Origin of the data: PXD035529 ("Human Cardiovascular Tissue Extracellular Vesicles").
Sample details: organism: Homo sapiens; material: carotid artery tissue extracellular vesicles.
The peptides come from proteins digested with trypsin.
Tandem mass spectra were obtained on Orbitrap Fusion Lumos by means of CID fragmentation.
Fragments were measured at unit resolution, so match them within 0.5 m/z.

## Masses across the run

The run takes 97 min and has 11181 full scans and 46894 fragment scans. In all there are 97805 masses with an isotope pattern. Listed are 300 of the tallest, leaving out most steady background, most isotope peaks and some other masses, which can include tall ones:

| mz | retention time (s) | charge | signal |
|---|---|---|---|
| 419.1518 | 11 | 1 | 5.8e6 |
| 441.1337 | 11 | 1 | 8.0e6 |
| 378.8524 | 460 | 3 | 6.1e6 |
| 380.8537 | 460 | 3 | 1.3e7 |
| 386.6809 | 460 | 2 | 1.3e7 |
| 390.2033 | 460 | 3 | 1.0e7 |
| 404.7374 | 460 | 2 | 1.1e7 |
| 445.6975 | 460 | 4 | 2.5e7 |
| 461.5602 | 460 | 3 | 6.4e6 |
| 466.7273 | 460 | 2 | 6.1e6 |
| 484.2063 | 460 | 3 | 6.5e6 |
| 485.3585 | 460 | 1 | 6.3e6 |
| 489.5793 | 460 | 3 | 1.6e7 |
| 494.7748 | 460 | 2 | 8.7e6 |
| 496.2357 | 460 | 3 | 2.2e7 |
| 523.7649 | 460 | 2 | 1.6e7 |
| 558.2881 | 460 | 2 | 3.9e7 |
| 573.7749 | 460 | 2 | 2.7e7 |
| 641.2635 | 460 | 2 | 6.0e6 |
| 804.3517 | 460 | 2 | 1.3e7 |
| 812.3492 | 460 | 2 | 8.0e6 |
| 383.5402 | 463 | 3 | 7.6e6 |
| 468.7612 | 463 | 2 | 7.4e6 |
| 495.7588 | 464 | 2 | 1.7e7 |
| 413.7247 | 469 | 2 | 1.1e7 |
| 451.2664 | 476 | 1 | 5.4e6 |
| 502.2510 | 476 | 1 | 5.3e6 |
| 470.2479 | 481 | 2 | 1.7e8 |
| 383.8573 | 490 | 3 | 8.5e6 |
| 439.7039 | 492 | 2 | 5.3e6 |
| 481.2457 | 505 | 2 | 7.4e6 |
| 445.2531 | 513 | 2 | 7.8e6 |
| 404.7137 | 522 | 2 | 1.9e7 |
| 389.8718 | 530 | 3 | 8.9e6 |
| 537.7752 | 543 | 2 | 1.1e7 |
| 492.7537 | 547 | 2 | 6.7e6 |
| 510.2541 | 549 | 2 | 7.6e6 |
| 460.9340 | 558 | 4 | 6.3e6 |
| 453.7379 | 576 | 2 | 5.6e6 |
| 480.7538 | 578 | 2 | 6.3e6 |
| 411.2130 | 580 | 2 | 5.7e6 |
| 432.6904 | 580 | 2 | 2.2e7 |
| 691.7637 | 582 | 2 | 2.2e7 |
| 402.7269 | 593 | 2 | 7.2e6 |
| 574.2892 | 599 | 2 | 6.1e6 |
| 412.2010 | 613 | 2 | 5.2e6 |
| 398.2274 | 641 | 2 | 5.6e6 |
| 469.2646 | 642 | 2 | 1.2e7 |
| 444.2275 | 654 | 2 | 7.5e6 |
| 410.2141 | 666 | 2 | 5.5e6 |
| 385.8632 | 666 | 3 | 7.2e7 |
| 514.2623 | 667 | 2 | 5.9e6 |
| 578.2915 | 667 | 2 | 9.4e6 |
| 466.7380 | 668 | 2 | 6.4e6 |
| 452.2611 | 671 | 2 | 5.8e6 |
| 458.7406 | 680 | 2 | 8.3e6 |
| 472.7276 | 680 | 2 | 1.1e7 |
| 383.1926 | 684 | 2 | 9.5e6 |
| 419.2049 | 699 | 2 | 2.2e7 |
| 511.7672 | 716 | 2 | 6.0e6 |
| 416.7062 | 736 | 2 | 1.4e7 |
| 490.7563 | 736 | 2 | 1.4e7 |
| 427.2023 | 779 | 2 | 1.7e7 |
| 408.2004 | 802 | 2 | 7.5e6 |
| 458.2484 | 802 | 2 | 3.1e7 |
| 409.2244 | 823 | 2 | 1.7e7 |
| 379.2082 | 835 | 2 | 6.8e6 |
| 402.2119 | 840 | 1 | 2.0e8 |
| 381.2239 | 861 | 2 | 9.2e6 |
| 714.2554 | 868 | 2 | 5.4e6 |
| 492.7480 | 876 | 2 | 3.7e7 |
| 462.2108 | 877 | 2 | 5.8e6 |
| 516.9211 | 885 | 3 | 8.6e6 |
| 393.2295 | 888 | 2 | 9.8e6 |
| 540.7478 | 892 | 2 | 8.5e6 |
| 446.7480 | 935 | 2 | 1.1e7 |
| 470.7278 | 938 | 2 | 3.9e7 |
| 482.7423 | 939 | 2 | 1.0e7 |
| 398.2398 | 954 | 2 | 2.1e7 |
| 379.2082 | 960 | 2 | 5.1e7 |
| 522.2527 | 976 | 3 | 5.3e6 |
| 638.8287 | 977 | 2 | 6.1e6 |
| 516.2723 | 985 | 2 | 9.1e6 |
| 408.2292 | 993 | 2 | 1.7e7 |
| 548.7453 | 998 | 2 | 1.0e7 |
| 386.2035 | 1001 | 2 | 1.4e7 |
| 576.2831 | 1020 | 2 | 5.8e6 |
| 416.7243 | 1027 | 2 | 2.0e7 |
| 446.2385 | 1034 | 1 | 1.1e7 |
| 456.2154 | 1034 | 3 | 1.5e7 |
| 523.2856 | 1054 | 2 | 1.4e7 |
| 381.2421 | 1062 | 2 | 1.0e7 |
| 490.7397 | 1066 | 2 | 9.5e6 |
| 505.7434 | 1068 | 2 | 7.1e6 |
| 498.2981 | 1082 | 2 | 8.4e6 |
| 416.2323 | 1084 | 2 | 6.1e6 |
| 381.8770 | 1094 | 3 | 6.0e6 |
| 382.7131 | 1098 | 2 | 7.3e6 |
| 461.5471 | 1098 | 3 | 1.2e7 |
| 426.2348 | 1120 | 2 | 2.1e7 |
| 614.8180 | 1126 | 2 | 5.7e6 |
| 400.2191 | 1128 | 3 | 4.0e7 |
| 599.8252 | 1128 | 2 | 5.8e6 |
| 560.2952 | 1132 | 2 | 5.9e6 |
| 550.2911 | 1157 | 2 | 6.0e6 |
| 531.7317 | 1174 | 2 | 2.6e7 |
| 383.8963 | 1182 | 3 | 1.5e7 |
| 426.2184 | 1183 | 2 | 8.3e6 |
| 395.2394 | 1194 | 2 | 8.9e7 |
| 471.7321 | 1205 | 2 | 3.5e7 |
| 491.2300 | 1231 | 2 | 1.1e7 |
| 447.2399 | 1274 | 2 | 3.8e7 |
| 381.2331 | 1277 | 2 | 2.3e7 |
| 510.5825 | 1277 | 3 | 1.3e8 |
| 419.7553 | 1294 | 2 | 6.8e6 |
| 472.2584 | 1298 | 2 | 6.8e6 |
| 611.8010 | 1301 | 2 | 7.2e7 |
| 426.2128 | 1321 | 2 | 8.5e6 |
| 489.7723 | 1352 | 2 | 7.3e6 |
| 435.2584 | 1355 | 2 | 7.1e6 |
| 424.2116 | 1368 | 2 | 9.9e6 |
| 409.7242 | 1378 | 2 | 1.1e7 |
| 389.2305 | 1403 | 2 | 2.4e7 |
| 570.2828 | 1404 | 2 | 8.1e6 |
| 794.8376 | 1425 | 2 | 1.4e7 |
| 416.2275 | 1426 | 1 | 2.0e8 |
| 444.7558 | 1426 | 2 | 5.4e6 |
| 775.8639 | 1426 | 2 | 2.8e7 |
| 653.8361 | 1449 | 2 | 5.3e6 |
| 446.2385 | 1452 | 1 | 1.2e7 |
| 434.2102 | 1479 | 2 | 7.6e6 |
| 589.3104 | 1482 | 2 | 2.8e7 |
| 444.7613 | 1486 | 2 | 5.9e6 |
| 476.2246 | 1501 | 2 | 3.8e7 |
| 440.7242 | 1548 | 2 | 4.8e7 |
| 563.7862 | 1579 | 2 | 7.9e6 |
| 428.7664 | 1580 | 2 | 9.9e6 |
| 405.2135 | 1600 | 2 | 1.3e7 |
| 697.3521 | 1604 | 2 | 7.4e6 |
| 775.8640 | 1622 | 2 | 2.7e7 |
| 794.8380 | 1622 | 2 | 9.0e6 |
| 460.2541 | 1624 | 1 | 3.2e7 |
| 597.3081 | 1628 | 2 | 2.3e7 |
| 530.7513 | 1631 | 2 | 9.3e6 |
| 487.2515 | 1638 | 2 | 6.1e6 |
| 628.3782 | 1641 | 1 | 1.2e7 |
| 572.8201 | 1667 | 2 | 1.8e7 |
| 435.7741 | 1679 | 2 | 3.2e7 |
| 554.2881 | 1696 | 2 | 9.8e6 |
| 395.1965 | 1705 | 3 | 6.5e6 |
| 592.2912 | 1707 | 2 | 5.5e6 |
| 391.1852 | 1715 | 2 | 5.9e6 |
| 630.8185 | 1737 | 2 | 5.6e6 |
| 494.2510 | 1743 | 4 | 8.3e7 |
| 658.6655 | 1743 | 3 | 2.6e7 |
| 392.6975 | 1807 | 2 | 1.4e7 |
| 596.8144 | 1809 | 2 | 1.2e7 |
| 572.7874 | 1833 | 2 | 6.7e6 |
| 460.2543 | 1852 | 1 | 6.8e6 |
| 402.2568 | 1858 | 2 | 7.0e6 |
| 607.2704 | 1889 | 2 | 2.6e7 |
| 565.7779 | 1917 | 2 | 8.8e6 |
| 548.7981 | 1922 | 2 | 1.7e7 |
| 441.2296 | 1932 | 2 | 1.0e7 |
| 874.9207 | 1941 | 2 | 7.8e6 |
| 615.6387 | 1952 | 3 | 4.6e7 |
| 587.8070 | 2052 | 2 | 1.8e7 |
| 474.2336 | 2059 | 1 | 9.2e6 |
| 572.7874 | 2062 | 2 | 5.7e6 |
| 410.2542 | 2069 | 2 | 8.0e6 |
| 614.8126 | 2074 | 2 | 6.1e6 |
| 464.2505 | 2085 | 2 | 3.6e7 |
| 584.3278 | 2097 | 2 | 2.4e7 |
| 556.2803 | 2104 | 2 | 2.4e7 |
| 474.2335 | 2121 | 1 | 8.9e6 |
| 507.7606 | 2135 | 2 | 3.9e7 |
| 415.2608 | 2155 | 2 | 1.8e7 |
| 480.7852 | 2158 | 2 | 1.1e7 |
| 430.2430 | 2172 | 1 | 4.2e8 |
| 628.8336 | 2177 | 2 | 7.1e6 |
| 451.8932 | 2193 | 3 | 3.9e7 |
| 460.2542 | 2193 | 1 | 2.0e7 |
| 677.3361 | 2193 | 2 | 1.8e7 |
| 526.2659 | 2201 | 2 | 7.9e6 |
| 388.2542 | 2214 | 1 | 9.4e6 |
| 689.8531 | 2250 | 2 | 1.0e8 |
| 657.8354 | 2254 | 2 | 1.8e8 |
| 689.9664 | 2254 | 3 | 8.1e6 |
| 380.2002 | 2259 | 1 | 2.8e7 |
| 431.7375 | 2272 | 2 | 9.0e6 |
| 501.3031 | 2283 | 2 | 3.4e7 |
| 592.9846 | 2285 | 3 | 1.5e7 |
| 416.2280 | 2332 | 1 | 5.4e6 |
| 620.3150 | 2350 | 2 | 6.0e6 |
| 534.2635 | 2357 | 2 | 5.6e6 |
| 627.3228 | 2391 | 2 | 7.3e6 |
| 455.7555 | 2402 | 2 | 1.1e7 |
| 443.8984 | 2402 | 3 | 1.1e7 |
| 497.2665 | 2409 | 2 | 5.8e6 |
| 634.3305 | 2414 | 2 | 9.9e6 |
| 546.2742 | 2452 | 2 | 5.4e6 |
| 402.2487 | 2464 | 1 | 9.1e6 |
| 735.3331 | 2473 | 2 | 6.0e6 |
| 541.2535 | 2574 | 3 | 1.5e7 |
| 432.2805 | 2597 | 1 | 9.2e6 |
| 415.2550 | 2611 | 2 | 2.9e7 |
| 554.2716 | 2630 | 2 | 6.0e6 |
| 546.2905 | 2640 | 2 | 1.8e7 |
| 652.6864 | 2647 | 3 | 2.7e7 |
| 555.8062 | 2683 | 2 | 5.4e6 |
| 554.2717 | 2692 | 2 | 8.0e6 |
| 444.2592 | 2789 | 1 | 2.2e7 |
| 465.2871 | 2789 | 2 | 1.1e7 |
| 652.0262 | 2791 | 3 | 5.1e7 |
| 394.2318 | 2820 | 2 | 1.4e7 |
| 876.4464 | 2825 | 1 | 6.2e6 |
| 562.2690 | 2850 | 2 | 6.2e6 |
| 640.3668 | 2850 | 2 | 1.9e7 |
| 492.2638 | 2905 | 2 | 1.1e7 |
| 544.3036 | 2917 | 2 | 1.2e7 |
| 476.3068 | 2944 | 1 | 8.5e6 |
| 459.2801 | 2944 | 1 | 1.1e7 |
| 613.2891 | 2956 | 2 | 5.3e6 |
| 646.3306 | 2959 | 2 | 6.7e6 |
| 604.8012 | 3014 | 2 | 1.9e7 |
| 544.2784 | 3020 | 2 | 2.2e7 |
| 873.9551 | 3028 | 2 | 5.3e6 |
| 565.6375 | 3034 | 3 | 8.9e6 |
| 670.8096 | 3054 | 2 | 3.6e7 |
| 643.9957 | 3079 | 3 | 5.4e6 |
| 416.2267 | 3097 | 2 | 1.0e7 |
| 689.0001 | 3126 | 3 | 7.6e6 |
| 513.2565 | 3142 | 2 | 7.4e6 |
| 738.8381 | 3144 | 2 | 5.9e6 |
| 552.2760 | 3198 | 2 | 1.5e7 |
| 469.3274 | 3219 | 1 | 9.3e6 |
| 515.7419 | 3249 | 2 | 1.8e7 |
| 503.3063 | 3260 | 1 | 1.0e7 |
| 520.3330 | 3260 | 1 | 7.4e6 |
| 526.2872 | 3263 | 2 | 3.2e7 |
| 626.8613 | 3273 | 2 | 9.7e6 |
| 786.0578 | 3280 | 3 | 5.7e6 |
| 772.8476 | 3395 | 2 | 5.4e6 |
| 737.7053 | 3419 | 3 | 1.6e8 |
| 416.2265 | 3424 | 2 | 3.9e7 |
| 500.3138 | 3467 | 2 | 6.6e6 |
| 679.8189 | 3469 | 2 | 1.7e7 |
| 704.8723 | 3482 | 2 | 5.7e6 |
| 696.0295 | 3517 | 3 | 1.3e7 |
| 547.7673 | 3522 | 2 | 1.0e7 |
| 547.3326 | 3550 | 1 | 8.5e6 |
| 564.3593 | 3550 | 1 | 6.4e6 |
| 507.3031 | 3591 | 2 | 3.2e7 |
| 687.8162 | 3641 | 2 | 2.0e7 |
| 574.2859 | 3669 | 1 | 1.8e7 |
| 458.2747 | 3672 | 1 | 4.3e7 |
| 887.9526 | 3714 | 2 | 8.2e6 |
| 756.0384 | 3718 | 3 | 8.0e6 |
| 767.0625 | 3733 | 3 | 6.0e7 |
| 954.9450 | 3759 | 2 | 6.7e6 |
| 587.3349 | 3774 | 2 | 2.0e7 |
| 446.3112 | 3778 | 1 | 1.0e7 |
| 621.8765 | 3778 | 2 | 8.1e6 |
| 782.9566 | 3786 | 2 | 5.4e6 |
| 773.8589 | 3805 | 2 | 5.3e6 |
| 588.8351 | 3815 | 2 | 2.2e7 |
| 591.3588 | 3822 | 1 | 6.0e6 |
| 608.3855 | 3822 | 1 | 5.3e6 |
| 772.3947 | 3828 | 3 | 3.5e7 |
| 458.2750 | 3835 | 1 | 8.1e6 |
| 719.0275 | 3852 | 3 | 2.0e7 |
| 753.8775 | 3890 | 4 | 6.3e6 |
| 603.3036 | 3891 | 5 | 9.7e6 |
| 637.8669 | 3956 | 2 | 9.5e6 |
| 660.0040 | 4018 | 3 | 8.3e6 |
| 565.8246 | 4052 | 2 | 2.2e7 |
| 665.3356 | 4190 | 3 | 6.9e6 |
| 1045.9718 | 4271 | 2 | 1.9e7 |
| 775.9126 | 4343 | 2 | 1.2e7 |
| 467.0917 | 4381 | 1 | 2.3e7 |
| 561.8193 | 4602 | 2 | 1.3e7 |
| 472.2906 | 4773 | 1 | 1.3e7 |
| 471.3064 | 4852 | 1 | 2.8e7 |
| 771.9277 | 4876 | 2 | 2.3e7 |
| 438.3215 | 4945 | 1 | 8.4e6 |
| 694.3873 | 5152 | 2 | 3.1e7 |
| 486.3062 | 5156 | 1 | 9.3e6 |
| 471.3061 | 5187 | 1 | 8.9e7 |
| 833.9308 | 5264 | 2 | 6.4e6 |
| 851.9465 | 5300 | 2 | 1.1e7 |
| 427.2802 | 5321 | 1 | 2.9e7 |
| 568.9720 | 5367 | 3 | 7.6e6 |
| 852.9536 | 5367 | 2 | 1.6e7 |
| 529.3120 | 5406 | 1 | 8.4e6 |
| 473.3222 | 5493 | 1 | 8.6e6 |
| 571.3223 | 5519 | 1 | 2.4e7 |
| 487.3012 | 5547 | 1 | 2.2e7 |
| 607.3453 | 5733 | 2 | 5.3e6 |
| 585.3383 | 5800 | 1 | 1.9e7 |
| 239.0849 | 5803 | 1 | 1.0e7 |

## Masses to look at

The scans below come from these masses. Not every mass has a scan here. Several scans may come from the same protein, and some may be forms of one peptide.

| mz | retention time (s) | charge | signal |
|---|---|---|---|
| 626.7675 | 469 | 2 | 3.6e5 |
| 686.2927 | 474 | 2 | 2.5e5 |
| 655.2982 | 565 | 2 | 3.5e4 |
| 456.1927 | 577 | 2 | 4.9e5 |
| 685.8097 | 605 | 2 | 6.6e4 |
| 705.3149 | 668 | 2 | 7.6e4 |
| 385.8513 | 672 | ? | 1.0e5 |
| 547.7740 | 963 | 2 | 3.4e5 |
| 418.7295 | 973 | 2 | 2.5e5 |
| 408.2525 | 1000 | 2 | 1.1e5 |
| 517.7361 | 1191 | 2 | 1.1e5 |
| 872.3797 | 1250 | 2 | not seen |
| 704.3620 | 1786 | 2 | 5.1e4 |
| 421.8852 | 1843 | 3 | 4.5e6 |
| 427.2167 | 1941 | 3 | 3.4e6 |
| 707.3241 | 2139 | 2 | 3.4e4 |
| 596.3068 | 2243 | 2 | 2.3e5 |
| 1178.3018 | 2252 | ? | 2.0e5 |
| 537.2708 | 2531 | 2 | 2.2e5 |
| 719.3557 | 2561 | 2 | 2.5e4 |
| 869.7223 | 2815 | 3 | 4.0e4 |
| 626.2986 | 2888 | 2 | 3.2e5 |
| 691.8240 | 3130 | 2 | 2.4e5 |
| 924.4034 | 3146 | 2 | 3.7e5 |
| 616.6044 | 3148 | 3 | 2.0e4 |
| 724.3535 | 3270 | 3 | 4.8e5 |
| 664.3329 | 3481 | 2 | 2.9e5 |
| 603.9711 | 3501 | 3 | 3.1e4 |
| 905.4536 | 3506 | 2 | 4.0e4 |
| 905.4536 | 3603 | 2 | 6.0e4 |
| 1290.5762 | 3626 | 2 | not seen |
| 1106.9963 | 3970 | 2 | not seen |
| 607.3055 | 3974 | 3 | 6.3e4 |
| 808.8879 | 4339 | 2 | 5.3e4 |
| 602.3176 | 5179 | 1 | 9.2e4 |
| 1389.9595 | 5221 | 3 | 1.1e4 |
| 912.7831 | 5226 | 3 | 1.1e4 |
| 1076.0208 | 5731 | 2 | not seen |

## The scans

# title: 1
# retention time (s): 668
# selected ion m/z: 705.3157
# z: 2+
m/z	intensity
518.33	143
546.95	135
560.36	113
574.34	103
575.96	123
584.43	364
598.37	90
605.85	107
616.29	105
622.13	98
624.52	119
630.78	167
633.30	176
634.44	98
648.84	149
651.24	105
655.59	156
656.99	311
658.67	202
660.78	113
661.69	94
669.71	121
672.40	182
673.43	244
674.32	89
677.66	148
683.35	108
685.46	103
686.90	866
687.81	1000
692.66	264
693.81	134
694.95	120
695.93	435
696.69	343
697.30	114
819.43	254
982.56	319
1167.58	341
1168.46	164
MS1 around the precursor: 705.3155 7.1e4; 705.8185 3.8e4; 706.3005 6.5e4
Top candidate: LEGQM[Dioxidation]GEDGNSIK
Conf.: probable
What each peak is: 518.33 = y5; 574.34 = b5-NH3; 584.43 = y11^2; 616.29 = y6-NH3; 633.30 = y6; 648.84 = y12^2; 695.93 = parent-H2O^2; 819.43 = y8; 982.56 = y9; 1167.58 = y11; 1168.46 = y11+i

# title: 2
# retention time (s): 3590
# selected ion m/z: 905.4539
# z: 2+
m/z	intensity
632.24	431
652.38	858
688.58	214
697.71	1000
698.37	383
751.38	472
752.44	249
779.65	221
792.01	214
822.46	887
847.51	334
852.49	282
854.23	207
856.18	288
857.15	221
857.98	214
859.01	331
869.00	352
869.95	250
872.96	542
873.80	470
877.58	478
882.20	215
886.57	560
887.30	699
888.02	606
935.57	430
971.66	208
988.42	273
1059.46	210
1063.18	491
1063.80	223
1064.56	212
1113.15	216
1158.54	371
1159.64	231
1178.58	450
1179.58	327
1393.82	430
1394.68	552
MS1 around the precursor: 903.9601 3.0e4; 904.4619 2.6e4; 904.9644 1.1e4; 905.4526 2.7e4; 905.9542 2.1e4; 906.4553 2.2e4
Top candidate: LEEM[Oxidation]INELAVAM[Dioxidation]TAVK
Conf.: possible
What each peak is: 632.24 = b5; 652.38 = y6; 751.38 = y7; 752.44 = y7+i; 822.46 = y8; 935.57 = y9; 988.42 = b8; 1059.46 = b9; 1064.56 = y10; 1158.54 = b10; 1159.64 = b10+i; 1178.58 = y11; 1179.58 = y11+i

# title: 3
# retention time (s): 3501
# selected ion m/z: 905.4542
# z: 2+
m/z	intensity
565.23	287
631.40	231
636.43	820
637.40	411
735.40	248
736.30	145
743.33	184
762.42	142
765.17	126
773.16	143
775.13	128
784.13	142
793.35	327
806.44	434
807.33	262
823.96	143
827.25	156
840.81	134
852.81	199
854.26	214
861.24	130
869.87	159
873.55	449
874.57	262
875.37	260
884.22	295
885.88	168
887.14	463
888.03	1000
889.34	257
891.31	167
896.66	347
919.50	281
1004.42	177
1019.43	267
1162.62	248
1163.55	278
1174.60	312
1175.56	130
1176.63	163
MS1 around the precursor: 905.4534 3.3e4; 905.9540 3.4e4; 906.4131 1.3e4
Top candidate: LEEM[Dioxidation]INELAVAM[Oxidation]TAVK
Conf.: probable
What each peak is: 565.23 = y5; 636.43 = y6; 637.40 = y6+i; 735.40 = y7; 736.30 = y7+i; 762.42 = b6; 806.44 = y8; 807.33 = y8+i; 891.31 = b7; 896.66 = parent-H2O^2; 919.50 = y9; 1004.42 = b8; 1162.62 = y11; 1174.60 = b10; 1175.56 = b10+i

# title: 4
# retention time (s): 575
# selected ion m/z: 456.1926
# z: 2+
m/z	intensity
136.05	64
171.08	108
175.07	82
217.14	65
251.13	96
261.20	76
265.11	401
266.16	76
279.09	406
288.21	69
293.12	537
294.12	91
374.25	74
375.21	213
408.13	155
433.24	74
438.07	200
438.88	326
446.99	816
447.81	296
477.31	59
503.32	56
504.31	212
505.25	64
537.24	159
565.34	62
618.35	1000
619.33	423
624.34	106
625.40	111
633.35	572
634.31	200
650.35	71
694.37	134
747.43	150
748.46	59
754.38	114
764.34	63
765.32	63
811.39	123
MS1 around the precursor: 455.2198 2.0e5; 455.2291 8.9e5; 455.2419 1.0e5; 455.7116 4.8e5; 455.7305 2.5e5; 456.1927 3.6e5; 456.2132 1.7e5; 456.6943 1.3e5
Top candidate: DM[Dioxidation]EESIR
Conf.: likely
What each peak is: 175.07 = y1; 251.13 = a2; 261.20 = b2-H2O; 279.09 = b2; 288.21 = y2; 375.21 = y3; 408.13 = b3; 446.99 = parent-H2O^2; 504.31 = y4; 505.25 = y4+i; 537.24 = b4; 624.34 = b5; 633.35 = y5; 634.31 = y5+i

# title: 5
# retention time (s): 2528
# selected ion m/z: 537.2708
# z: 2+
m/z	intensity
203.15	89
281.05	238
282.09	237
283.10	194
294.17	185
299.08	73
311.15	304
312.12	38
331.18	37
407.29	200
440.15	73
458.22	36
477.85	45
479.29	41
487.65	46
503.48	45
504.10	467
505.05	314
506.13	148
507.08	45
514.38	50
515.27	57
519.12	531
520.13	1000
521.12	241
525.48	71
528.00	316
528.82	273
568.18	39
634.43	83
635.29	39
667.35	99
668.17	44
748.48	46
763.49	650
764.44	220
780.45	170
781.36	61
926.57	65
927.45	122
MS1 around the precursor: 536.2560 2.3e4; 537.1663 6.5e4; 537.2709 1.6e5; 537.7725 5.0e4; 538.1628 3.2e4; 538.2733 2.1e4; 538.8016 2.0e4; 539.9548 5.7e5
Top candidate: EYM[Oxidation]LNLFK
Conf.: confident
What each peak is: 294.17 = y2; 407.29 = y3; 440.15 = b3; 528.00 = parent-H2O^2; 634.43 = y5; 635.29 = y5+i; 667.35 = b5; 668.17 = b5+i; 780.45 = b6; 926.57 = y7-H2O; 927.45 = b7

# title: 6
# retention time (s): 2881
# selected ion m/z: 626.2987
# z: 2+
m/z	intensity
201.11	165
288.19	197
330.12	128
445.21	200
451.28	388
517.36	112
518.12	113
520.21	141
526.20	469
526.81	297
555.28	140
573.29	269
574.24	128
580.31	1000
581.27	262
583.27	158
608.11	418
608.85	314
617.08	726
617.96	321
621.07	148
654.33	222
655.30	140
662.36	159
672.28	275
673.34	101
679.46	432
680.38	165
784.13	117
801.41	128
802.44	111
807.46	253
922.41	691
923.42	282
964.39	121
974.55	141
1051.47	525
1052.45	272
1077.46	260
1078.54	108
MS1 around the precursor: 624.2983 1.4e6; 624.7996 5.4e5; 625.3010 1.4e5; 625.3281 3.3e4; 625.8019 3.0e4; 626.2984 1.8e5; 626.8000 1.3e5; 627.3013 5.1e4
Top candidate: SLEDQVEM[Dioxidation]LR
Conf.: probable
What each peak is: 201.11 = b2; 288.19 = y2; 330.12 = b3; 445.21 = b4; 451.28 = y3; 517.36 = y8-H2O^2; 526.20 = y8^2; 555.28 = b5-H2O; 573.29 = b5; 574.24 = b5+i; 580.31 = y4; 581.27 = y4+i; 583.27 = y9^2; 617.08 = parent-H2O^2; 654.33 = b6-H2O; 662.36 = y5-NH3; 672.28 = b6; 673.34 = b6+i; 679.46 = y5; 680.38 = y5+i; 801.41 = b7; 807.46 = y6; 922.41 = y7; 923.42 = y7+i; 964.39 = b8; 1051.47 = y8; 1052.45 = y8+i; 1077.46 = b9; 1078.54 = b9+i

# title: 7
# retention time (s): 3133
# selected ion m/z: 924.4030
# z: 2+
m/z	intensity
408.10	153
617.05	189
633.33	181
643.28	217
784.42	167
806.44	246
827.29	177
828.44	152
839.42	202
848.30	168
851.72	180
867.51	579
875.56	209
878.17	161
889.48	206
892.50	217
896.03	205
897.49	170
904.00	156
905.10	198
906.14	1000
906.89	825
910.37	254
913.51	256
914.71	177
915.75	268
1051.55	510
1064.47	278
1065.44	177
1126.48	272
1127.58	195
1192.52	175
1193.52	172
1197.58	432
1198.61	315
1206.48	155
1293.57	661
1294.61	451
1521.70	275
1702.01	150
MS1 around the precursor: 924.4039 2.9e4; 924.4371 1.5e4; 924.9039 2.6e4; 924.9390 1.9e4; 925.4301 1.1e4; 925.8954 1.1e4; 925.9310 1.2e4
Top candidate: NPDDITQEEYGEFYK
Conf.: confident
What each peak is: 643.28 = y5; 784.42 = b7; 806.44 = y6; 867.51 = y14^2; 913.51 = b8; 914.71 = b8+i; 915.75 = parent-H2O^2; 1064.47 = y8; 1065.44 = y8+i; 1192.52 = y9; 1293.57 = y10; 1294.61 = y10+i; 1521.70 = y12

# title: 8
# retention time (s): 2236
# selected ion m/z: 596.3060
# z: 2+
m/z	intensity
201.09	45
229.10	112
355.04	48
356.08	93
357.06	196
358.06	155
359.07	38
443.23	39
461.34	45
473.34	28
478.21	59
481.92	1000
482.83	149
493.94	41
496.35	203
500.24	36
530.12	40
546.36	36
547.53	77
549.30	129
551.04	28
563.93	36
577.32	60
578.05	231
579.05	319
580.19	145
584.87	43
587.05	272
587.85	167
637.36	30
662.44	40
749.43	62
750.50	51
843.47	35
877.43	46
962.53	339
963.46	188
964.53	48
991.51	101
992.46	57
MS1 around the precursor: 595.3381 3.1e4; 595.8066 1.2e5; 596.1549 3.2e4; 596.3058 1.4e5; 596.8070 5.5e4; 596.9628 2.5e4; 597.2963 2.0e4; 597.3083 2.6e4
Top candidate: SLNQSLAEW[Oxidation]K
Conf.: likely
What each peak is: 201.09 = b2; 443.23 = b4; 478.21 = y3; 496.35 = y8^2; 549.30 = y4; 662.44 = y5; 749.43 = y6; 843.47 = b8; 877.43 = y7; 991.51 = y8; 992.46 = y8+i

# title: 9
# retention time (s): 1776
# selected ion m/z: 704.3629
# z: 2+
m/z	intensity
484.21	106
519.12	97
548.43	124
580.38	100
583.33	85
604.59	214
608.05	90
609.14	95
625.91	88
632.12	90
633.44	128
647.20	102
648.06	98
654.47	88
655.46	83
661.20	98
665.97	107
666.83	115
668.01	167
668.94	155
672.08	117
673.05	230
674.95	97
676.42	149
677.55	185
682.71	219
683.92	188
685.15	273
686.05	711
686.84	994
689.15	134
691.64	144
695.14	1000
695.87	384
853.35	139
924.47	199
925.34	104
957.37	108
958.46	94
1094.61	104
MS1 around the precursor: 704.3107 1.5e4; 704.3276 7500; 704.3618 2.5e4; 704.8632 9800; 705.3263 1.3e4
Top candidate: AEIGIAM[Dioxidation]GSGTAVAK
Conf.: probable
What each peak is: 484.21 = b5; 604.59 = y13^2; 633.44 = y7; 695.14 = parent-H2O^2; 853.35 = y9; 924.47 = y10; 925.34 = y10+i; 1094.61 = y12

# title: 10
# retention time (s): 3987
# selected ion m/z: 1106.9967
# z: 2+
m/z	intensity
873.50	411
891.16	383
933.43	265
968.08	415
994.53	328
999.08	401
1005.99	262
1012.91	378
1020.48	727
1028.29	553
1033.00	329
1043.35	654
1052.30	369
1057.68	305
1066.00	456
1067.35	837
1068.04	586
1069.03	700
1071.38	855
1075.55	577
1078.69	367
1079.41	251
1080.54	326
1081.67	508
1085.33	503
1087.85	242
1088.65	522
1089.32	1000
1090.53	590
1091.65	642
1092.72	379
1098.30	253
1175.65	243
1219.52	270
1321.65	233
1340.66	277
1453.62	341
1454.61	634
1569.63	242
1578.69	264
Top candidate: M[Oxidation]P[Oxidation]PYDEQTQAFIDAAQEAR
Conf.: unlikely
Runners-up: M[Oxidation]PP[Oxidation]YDEQTQAFIDAAQEAR (unlikely)
What each peak is (best match): 873.50 = y8; 994.53 = b8; 1020.48 = y9; 1091.65 = y10; 1092.72 = y10+i; 1098.30 = parent-H2O^2; 1175.65 = b10-H2O; 1219.52 = y11; 1340.66 = b11; 1453.62 = b12

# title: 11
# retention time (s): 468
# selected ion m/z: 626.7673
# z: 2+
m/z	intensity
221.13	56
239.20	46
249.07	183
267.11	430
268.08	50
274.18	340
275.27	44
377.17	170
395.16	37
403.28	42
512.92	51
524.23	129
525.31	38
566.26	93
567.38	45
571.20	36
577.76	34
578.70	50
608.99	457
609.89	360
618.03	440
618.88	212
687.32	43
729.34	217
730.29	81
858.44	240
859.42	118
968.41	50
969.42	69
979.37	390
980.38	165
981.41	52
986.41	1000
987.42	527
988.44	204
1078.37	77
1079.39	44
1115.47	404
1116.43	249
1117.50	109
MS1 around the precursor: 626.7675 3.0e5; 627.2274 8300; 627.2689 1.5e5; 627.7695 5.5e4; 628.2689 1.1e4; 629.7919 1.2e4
Top candidate: HEQEYM[Dioxidation]EVR
Conf.: probable
What each peak is: 239.20 = a2; 249.07 = b2-H2O; 267.11 = b2; 274.18 = y2; 377.17 = b3-H2O; 395.16 = b3; 403.28 = y3; 524.23 = b4; 525.31 = b4+i; 566.26 = y4; 567.38 = y4+i; 618.03 = parent-H2O^2; 687.32 = b5; 729.34 = y5; 730.29 = y5+i; 858.44 = y6; 859.42 = y6+i; 968.41 = y7-H2O; 969.42 = y7-NH3; 979.37 = b7; 980.38 = b7+i; 986.41 = y7; 987.42 = y7+i; 1078.37 = b8; 1079.39 = b8+i; 1115.47 = y8; 1116.43 = y8+i

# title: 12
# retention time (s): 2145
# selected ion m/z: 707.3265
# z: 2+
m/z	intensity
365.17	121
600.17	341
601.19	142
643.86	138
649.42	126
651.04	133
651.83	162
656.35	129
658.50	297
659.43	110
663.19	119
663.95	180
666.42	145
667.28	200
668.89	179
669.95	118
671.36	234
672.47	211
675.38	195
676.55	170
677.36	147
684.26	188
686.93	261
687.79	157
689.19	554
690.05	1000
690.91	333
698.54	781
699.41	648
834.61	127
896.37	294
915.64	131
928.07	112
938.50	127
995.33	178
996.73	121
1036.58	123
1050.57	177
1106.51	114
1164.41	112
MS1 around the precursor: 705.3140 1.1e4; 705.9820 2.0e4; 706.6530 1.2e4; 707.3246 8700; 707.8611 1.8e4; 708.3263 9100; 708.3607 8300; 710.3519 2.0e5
Top candidate: VDGM[Oxidation]VGM[Dioxidation]LMDGLK
Conf.: unlikely
What each peak is: 600.17 = y11^2; 698.54 = parent-H2O^2; 896.37 = y8; 995.33 = y9

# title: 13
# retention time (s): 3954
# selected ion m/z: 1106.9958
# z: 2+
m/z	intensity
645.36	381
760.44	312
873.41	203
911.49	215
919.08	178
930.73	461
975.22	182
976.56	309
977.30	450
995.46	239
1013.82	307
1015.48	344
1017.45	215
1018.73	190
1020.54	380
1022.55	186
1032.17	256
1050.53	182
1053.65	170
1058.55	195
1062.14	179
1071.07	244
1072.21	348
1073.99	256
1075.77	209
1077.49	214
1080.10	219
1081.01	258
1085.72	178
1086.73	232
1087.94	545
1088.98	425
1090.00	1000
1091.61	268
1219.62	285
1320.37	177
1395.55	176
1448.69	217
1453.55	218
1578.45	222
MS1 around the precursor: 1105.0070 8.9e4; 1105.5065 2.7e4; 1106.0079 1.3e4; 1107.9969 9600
Top candidate: M[Oxidation]P[Oxidation]PYDEQTQAFIDAAQEAR
Conf.: possible
Runners-up: M[Oxidation]PP[Oxidation]YDEQTQAFIDAAQEAR (unlikely)
What each peak is (best match): 645.36 = y6; 760.44 = y7; 873.41 = y8; 977.30 = y17^2 or b8-NH3; 1020.54 = y9; 1091.61 = y10; 1219.62 = y11; 1448.69 = y13; 1453.55 = b12

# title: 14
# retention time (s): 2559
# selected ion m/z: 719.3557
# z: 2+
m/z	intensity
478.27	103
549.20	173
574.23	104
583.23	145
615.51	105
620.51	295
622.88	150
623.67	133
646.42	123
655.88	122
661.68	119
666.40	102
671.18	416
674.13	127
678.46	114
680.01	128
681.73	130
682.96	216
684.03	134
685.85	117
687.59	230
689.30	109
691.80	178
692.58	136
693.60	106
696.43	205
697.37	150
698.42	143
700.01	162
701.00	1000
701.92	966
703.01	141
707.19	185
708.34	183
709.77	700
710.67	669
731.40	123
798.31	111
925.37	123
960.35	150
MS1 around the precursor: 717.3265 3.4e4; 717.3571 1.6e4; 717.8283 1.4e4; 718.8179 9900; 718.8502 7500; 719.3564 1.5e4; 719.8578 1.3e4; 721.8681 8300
Top candidate: VVQDAQTFAEW[Oxidation]K
Conf.: unlikely
What each peak is: 478.27 = y3; 549.20 = y4; 696.43 = y5; 925.37 = y7; 960.35 = b9

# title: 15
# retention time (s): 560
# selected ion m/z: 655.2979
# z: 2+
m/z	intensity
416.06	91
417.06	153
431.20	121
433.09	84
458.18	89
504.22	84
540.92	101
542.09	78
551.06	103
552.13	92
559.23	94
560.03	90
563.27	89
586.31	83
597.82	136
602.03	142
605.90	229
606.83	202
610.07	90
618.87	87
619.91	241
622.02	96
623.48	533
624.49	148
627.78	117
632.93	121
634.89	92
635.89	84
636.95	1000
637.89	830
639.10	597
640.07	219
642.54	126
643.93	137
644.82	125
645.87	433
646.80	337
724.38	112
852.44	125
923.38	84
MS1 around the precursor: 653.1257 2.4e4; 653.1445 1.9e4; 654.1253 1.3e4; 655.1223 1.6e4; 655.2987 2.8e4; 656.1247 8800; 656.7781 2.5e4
Top candidate: APM[Oxidation]AAQGM[Dioxidation]VETR
Conf.: unlikely
Runners-up: AP[Oxidation]MAAQGM[Dioxidation]VETR (unlikely)
What each peak is (best match): 458.18 = b5; 504.22 = y4; 586.31 = b6; 619.91 = y11^2; 645.87 = parent-H2O^2; 724.38 = y6; 852.44 = y7; 923.38 = y8

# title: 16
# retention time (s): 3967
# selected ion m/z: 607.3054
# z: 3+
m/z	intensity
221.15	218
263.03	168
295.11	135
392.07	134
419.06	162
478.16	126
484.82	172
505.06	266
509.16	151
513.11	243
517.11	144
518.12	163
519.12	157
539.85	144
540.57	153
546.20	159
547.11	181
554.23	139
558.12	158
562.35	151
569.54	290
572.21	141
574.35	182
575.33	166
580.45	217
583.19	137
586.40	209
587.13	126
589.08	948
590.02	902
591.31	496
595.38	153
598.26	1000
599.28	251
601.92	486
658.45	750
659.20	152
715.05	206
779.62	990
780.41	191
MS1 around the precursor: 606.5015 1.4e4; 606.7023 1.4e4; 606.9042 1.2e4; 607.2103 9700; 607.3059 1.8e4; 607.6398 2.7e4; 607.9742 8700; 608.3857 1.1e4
Top candidate: DM[Oxidation]ELLSNSLAAYAHIR
Conf.: probable
What each peak is: 263.03 = b2; 392.07 = b3; 505.06 = b4; 601.92 = y11^2; 658.45 = y12^2; 715.05 = y13^2; 779.62 = y14^2

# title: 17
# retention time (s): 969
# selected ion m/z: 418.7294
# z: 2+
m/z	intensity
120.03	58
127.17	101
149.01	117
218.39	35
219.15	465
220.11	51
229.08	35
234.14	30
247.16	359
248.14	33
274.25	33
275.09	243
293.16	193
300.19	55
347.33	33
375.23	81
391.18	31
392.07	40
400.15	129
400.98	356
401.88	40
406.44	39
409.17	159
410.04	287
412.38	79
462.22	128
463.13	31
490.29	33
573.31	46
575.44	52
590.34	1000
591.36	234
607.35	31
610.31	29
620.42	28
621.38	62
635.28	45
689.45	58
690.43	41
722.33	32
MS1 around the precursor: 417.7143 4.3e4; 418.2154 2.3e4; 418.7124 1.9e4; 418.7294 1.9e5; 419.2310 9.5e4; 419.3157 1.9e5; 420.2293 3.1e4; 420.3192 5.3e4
Top candidate: FVQDLSK
Conf.: confident
What each peak is: 219.15 = a2; 229.08 = b2-H2O; 234.14 = y2; 247.16 = b2; 375.23 = b3; 410.04 = parent-H2O^2; 462.22 = y4; 463.13 = y4+i; 490.29 = b4; 573.31 = y5-NH3; 590.34 = y5; 591.36 = y5+i; 689.45 = y6

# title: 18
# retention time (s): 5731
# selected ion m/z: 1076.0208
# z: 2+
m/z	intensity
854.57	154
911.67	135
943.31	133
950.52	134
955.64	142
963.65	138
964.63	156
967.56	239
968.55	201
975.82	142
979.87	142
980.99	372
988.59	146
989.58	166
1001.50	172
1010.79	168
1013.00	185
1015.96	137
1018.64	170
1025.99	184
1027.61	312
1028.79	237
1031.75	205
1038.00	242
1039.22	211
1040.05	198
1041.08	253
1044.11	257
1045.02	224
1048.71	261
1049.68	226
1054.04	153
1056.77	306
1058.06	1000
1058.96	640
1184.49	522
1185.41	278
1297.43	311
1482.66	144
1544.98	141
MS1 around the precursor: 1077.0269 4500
Top candidate: SLQDIIAILGM[Dioxidation]DELSEEDK
Conf.: unlikely
What each peak is: 854.57 = b8; 950.52 = b9-NH3; 964.63 = y8; 967.56 = b9; 1184.49 = y10; 1185.41 = y10+i; 1297.43 = y11

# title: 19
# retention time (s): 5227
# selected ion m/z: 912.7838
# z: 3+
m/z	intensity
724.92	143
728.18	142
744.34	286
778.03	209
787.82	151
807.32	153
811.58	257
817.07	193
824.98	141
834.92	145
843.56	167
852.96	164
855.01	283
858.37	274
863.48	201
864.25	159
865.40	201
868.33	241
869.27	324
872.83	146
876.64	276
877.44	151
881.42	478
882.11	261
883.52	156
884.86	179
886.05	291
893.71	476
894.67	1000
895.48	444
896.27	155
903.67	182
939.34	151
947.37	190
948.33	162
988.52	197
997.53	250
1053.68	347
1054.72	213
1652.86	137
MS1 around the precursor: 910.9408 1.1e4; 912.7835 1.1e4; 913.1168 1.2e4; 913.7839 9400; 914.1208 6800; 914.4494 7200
Top candidate: unknown

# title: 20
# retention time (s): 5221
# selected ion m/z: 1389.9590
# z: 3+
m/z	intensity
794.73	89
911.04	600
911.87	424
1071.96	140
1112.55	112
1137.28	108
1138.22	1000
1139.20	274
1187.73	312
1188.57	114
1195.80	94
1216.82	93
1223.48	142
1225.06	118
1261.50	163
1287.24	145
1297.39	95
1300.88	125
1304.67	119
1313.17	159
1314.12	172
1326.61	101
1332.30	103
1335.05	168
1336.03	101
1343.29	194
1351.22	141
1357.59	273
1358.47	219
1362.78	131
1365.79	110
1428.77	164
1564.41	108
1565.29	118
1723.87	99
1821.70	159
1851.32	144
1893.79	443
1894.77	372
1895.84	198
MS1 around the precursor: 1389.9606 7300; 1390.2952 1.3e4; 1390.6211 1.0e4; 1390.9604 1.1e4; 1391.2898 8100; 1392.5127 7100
Top candidate: LGLGIDEDEVAAEEPNAAVPDEIPPLEGDEDASRM[Dioxidation]EEVD
Conf.: unlikely
What each peak is: 911.04 = y16^2; 1112.55 = b11; 1138.22 = y20^2; 1187.73 = y21^2; 1223.48 = b24^2 or y22^2; 1428.77 = y26^2; 1564.41 = y29^2; 1723.87 = b17 or y15; 1893.79 = b19; 1894.77 = b19+i

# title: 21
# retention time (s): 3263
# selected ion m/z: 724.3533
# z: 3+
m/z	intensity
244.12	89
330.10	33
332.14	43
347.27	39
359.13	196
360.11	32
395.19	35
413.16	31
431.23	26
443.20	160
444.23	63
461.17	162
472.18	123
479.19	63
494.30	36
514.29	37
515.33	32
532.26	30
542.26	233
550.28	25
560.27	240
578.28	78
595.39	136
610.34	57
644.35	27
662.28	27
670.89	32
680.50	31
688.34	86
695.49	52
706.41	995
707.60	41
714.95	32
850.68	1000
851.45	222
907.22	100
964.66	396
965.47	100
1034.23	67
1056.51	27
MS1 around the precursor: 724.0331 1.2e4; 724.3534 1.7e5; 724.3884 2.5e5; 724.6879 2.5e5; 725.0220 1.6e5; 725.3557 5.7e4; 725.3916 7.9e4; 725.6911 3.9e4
Top candidate: NEDIPNVAVYPH[Oxidation]NGM[Oxidation]IDLK
Conf.: unlikely
Runners-up: NEDIPNVAVYP[Oxidation]HNGM[Oxidation]IDLK (unlikely)
What each peak is (best match): 244.12 = b2; 359.13 = b3; 360.11 = b3+i; 472.18 = b4; 610.34 = y10^2; 695.49 = y12^2; 850.68 = y15^2; 907.22 = y16^2; 964.66 = y17^2; 1056.51 = y9

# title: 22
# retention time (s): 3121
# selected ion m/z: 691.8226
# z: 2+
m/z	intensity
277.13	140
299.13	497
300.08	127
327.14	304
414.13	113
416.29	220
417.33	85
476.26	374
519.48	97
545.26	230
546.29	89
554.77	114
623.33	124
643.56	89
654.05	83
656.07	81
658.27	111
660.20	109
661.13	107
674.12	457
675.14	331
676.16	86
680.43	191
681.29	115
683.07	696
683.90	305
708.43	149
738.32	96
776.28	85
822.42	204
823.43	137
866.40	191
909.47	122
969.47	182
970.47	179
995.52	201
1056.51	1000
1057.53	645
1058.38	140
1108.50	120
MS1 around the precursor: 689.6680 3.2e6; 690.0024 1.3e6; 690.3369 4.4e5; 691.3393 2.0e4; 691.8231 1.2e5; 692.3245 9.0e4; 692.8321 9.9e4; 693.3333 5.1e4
Top candidate: YYSFNYEGIAR
Conf.: confident
What each peak is: 299.13 = a2; 327.14 = b2; 414.13 = b3; 416.29 = y4; 417.33 = y4+i; 476.26 = y8-H2O^2; 545.26 = y5; 546.29 = y5+i; 658.27 = b5-NH3; 683.07 = parent-H2O^2; 708.43 = y6; 822.42 = y7; 823.43 = y7+i; 969.47 = y8; 1056.51 = y9; 1057.53 = y9+i

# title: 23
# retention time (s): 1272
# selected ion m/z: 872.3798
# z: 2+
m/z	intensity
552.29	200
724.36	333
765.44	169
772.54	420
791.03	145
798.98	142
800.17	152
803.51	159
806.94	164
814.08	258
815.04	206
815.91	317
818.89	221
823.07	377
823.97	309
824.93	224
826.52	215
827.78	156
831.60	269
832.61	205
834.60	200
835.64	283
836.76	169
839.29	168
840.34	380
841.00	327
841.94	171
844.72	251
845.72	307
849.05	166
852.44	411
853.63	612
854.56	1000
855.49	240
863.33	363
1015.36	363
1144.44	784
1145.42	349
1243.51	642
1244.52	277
Top candidate: ISGGSVVEM[Dioxidation]QGDEM[Oxidation]TR
Conf.: probable
What each peak is: 552.29 = y4; 724.36 = y6; 772.54 = y14^2; 815.91 = y15^2; 852.44 = y7; 863.33 = parent-H2O^2; 1015.36 = y8; 1144.44 = y9; 1145.42 = y9+i; 1243.51 = y10; 1244.52 = y10+i

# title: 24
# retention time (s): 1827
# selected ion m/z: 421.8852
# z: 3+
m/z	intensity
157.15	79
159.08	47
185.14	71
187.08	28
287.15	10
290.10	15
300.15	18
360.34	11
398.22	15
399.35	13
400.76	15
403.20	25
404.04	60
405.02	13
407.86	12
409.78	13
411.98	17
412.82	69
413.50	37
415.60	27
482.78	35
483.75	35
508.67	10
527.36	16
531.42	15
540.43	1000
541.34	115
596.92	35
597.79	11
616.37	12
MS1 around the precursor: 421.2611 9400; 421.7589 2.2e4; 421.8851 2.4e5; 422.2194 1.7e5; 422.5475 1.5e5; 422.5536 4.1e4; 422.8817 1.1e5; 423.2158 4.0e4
Top candidate: ALDVM[Oxidation]VSTFHK
Conf.: unlikely
What each peak is: 157.15 = a2; 185.14 = b2; 482.78 = y8^2; 540.43 = y9^2; 596.92 = y10^2

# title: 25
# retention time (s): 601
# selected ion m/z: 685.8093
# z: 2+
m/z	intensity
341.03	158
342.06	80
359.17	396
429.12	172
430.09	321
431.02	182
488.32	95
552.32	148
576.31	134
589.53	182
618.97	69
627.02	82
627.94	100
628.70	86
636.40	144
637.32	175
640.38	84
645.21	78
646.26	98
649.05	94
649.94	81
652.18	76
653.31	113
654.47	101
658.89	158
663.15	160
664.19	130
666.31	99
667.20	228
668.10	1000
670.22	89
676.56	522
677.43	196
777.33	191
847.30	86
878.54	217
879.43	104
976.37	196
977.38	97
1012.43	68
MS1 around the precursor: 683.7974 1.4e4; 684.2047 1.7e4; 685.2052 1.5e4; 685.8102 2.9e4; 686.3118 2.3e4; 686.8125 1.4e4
Top candidate: ETM[Dioxidation]VTSTTEPSR
Conf.: likely
What each peak is: 359.17 = y3; 488.32 = y4; 576.31 = b5-H2O; 589.53 = y5; 676.56 = parent-H2O^2; 777.33 = y7; 878.54 = y8; 879.43 = y8+i; 1012.43 = b9

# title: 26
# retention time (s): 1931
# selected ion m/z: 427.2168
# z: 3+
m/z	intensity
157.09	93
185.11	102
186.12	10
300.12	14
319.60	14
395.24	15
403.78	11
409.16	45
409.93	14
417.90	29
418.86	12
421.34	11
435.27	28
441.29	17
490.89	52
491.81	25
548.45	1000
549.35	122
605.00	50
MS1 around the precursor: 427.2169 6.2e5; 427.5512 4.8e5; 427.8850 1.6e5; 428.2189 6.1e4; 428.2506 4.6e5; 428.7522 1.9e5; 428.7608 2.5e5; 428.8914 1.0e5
Top candidate: ALDVM[Oxidation]VSTFH[Oxidation]K
Conf.: possible
What each peak is: 157.09 = a2; 185.11 = b2; 548.45 = y9^2 or y4; 605.00 = y10^2

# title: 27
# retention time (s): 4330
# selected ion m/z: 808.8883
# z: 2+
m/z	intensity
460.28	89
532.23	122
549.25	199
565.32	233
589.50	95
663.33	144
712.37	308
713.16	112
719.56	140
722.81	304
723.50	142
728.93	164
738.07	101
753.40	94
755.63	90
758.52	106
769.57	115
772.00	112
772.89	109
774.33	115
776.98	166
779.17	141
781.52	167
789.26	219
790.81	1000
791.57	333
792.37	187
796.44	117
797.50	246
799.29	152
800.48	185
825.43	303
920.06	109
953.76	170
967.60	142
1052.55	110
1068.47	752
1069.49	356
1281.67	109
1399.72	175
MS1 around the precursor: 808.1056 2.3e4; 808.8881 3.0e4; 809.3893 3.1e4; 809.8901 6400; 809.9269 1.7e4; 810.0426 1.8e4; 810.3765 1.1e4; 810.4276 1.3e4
Top candidate: TSM[Oxidation]NVNEIFM[Dioxidation]AIAK
Conf.: probable
What each peak is: 532.23 = b5-NH3; 549.25 = b5; 565.32 = y5; 663.33 = b6; 712.37 = y6; 758.52 = y13^2; 774.33 = b7-H2O; 792.37 = b7; 825.43 = y7; 1052.55 = b9; 1068.47 = y9; 1069.49 = y9+i; 1281.67 = y11; 1399.72 = b12

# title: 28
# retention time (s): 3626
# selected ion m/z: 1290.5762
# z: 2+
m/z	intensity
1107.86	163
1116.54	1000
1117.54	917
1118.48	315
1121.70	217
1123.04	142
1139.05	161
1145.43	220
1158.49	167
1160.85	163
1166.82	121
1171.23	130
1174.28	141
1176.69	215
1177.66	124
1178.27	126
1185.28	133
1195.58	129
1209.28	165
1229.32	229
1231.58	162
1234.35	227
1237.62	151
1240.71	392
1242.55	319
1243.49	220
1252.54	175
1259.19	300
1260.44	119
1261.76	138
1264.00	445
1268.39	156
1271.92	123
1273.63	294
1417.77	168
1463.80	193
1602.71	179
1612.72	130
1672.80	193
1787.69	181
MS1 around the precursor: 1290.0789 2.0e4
Top candidate: GTEFAESADAALQGDPALQ[Deamidated]DAGDSSR
Conf.: unlikely
Runners-up: GTEFAESADAALQ[Deamidated]GDPALQDAGDSSR (unlikely)
What each peak is (best match): 1145.43 = b12-H2O; 1273.63 = b13-H2O; 1417.77 = y14; 1463.80 = b15; 1672.80 = y17; 1787.69 = y18

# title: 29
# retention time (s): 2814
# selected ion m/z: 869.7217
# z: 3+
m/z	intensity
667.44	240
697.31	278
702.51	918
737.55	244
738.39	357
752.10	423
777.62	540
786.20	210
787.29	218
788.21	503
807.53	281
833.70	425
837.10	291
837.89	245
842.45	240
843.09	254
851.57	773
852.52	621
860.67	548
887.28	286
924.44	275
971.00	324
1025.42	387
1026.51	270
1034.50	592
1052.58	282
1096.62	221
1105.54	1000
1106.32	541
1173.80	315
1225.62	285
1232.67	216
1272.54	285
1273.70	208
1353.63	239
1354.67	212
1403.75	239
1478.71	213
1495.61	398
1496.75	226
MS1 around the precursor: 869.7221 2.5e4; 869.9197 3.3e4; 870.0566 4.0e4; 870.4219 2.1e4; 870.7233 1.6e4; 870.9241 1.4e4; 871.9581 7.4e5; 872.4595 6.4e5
Top candidate: VTYLVHNFEEGGGVAM[Oxidation]GM[Dioxidation]YNQDK
Conf.: possible
What each peak is: 667.44 = y5; 702.51 = b13^2; 752.10 = b14^2; 787.29 = b15^2; 837.10 = y22^3; 887.28 = y7; 971.00 = b18^2; 1034.50 = y8; 1052.58 = b19^2; 1105.54 = y9; 1173.80 = b21^2; 1232.67 = b10; 1403.75 = b13

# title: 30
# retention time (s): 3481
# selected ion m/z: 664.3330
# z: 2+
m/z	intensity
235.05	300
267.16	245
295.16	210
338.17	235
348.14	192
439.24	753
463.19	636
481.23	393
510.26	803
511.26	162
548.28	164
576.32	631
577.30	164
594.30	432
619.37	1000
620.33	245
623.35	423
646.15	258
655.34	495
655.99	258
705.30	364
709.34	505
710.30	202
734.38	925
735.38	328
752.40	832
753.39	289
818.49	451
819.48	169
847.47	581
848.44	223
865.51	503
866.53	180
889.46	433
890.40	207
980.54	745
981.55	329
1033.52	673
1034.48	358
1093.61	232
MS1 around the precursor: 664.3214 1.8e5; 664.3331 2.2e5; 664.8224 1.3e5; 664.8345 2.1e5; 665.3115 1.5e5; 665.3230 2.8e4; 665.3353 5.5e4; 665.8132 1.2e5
Top candidate: M[Dioxidation]ALDIEIATYR
Conf.: probable
What each peak is: 235.05 = b2; 338.17 = y2; 348.14 = b3; 439.24 = y3; 463.19 = b4; 510.26 = y4; 511.26 = y4+i; 548.28 = a5; 576.32 = b5; 577.30 = b5+i; 623.35 = y5; 655.34 = parent-H2O^2; 705.30 = b6; 752.40 = y6; 753.39 = y6+i; 818.49 = b7; 819.48 = b7+i; 865.51 = y7; 866.53 = y7+i; 889.46 = b8; 890.40 = b8+i; 980.54 = y8; 981.55 = y8+i; 1093.61 = y9

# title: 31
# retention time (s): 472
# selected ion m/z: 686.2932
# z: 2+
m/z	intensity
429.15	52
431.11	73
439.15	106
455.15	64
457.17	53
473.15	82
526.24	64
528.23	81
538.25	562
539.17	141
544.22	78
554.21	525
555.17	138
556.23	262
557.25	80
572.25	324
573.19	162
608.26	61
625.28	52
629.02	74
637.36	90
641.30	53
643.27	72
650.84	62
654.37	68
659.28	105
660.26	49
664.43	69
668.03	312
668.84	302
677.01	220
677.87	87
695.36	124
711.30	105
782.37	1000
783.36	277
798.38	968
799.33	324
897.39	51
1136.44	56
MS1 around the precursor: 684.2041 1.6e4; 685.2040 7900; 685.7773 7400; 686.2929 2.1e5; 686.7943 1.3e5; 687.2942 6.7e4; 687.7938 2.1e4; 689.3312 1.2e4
Top candidate: EPM[Dioxidation]TVSSDQM[Oxidation]AK
Conf.: unlikely
What each peak is: 473.15 = b4-H2O; 572.25 = b5-H2O; 573.19 = b5-H2O+i; 608.26 = y5; 659.28 = b6-H2O; 660.26 = b6-H2O+i; 695.36 = y6; 782.37 = y7; 783.36 = y7+i; 1136.44 = b10-H2O

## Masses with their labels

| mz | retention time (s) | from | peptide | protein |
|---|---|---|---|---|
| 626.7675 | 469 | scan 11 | HEQEYM[Dioxidation]EVR | TMED2 |
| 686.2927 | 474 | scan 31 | EPM[Dioxidation]TVSSDQM[Oxidation]AK (only a guess) | CA3, if the peptide is right |
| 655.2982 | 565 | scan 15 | APM[Oxidation]AAQGM[Dioxidation]VETR (only a guess) | GNA13, if the peptide is right |
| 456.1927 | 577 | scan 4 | DM[Dioxidation]EESIR (uncertain) | PRKCSH, if the peptide is right |
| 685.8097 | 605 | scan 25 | ETM[Dioxidation]VTSTTEPSR (uncertain) | PRKCSH, if the peptide is right |
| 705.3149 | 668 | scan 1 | LEGQM[Dioxidation]GEDGNSIK | NCAM1 |
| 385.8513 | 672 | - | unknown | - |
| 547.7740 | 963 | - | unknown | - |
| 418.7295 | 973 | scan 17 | FVQDLSK | UGP2 |
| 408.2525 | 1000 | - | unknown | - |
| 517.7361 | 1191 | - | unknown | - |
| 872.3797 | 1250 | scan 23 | ISGGSVVEM[Dioxidation]QGDEM[Oxidation]TR | IDH1 |
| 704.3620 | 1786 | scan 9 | AEIGIAM[Dioxidation]GSGTAVAK | ATP2A2 (or a close relative) |
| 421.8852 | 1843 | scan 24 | ALDVM[Oxidation]VSTFHK (only a guess) | S100A4, if the peptide is right |
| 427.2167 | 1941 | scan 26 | ALDVM[Oxidation]VSTFH[Oxidation]K (only a guess) | S100A4, if the peptide is right |
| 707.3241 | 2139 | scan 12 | VDGM[Oxidation]VGM[Dioxidation]LMDGLK (only a guess) | ENPP1, if the peptide is right |
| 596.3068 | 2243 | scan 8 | SLNQSLAEW[Oxidation]K (uncertain) | ATP1B3, if the peptide is right |
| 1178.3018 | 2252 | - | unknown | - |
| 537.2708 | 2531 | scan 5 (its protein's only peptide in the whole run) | EYM[Oxidation]LNLFK | CDC7 (rests on one peptide) |
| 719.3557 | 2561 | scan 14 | VVQDAQTFAEW[Oxidation]K (only a guess) | NAGA, if the peptide is right |
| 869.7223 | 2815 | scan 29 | VTYLVHNFEEGGGVAM[Oxidation]GM[Dioxidation]YNQDK (only a guess) | IDH1, if the peptide is right |
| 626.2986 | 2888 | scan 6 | SLEDQVEM[Dioxidation]LR | PRKCSH |
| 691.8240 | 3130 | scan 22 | YYSFNYEGIAR | ENPP1 |
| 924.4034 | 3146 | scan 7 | NPDDITQEEYGEFYK | HSP90AB1 |
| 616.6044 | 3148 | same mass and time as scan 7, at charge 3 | NPDDITQEEYGEFYK | HSP90AB1 |
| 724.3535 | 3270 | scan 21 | NEDIPNVAVYPH[Oxidation]NGM[Oxidation]IDLK (only a guess) | ATP1B3, if the peptide is right |
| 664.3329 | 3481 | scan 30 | M[Dioxidation]ALDIEIATYR | VIM (or a close relative) |
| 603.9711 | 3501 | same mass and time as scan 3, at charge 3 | LEEM[Dioxidation]INELAVAM[Oxidation]TAVK | TMED2 |
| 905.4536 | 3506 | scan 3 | LEEM[Dioxidation]INELAVAM[Oxidation]TAVK | TMED2 |
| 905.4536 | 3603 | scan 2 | LEEM[Oxidation]INELAVAM[Dioxidation]TAVK (only a guess) | TMED2, if the peptide is right |
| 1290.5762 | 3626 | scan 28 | GTEFAESADAALQGDPALQ[Deamidated]DAGDSSR (only a guess) | GYPC, if the peptide is right |
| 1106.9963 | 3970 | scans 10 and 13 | M[Oxidation]P[Oxidation]PYDEQTQAFIDAAQEAR (uncertain) | PRKCSH, if the peptide is right |
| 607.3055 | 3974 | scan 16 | DM[Oxidation]ELLSNSLAAYAHIR | EVA1B |
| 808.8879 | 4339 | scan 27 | TSM[Oxidation]NVNEIFM[Dioxidation]AIAK | RAB5A |
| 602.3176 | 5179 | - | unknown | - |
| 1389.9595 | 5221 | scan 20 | LGLGIDEDEVAAEEPNAAVPDEIPPLEGDEDASRM[Dioxidation]EEVD (only a guess) | HSP90AB1, if the peptide is right |
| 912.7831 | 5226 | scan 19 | unknown | - |
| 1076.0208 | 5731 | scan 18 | SLQDIIAILGM[Dioxidation]DELSEEDK (only a guess) | ATP5F1B, if the peptide is right |

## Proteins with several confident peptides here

- Scans 3 and 11: 2 peptides of Transmembrane emp24 domain-containing protein 2 (TMED2, Q15363). These scans cover residues 130-154 of its 201 residues. Scan 2 may belong here too.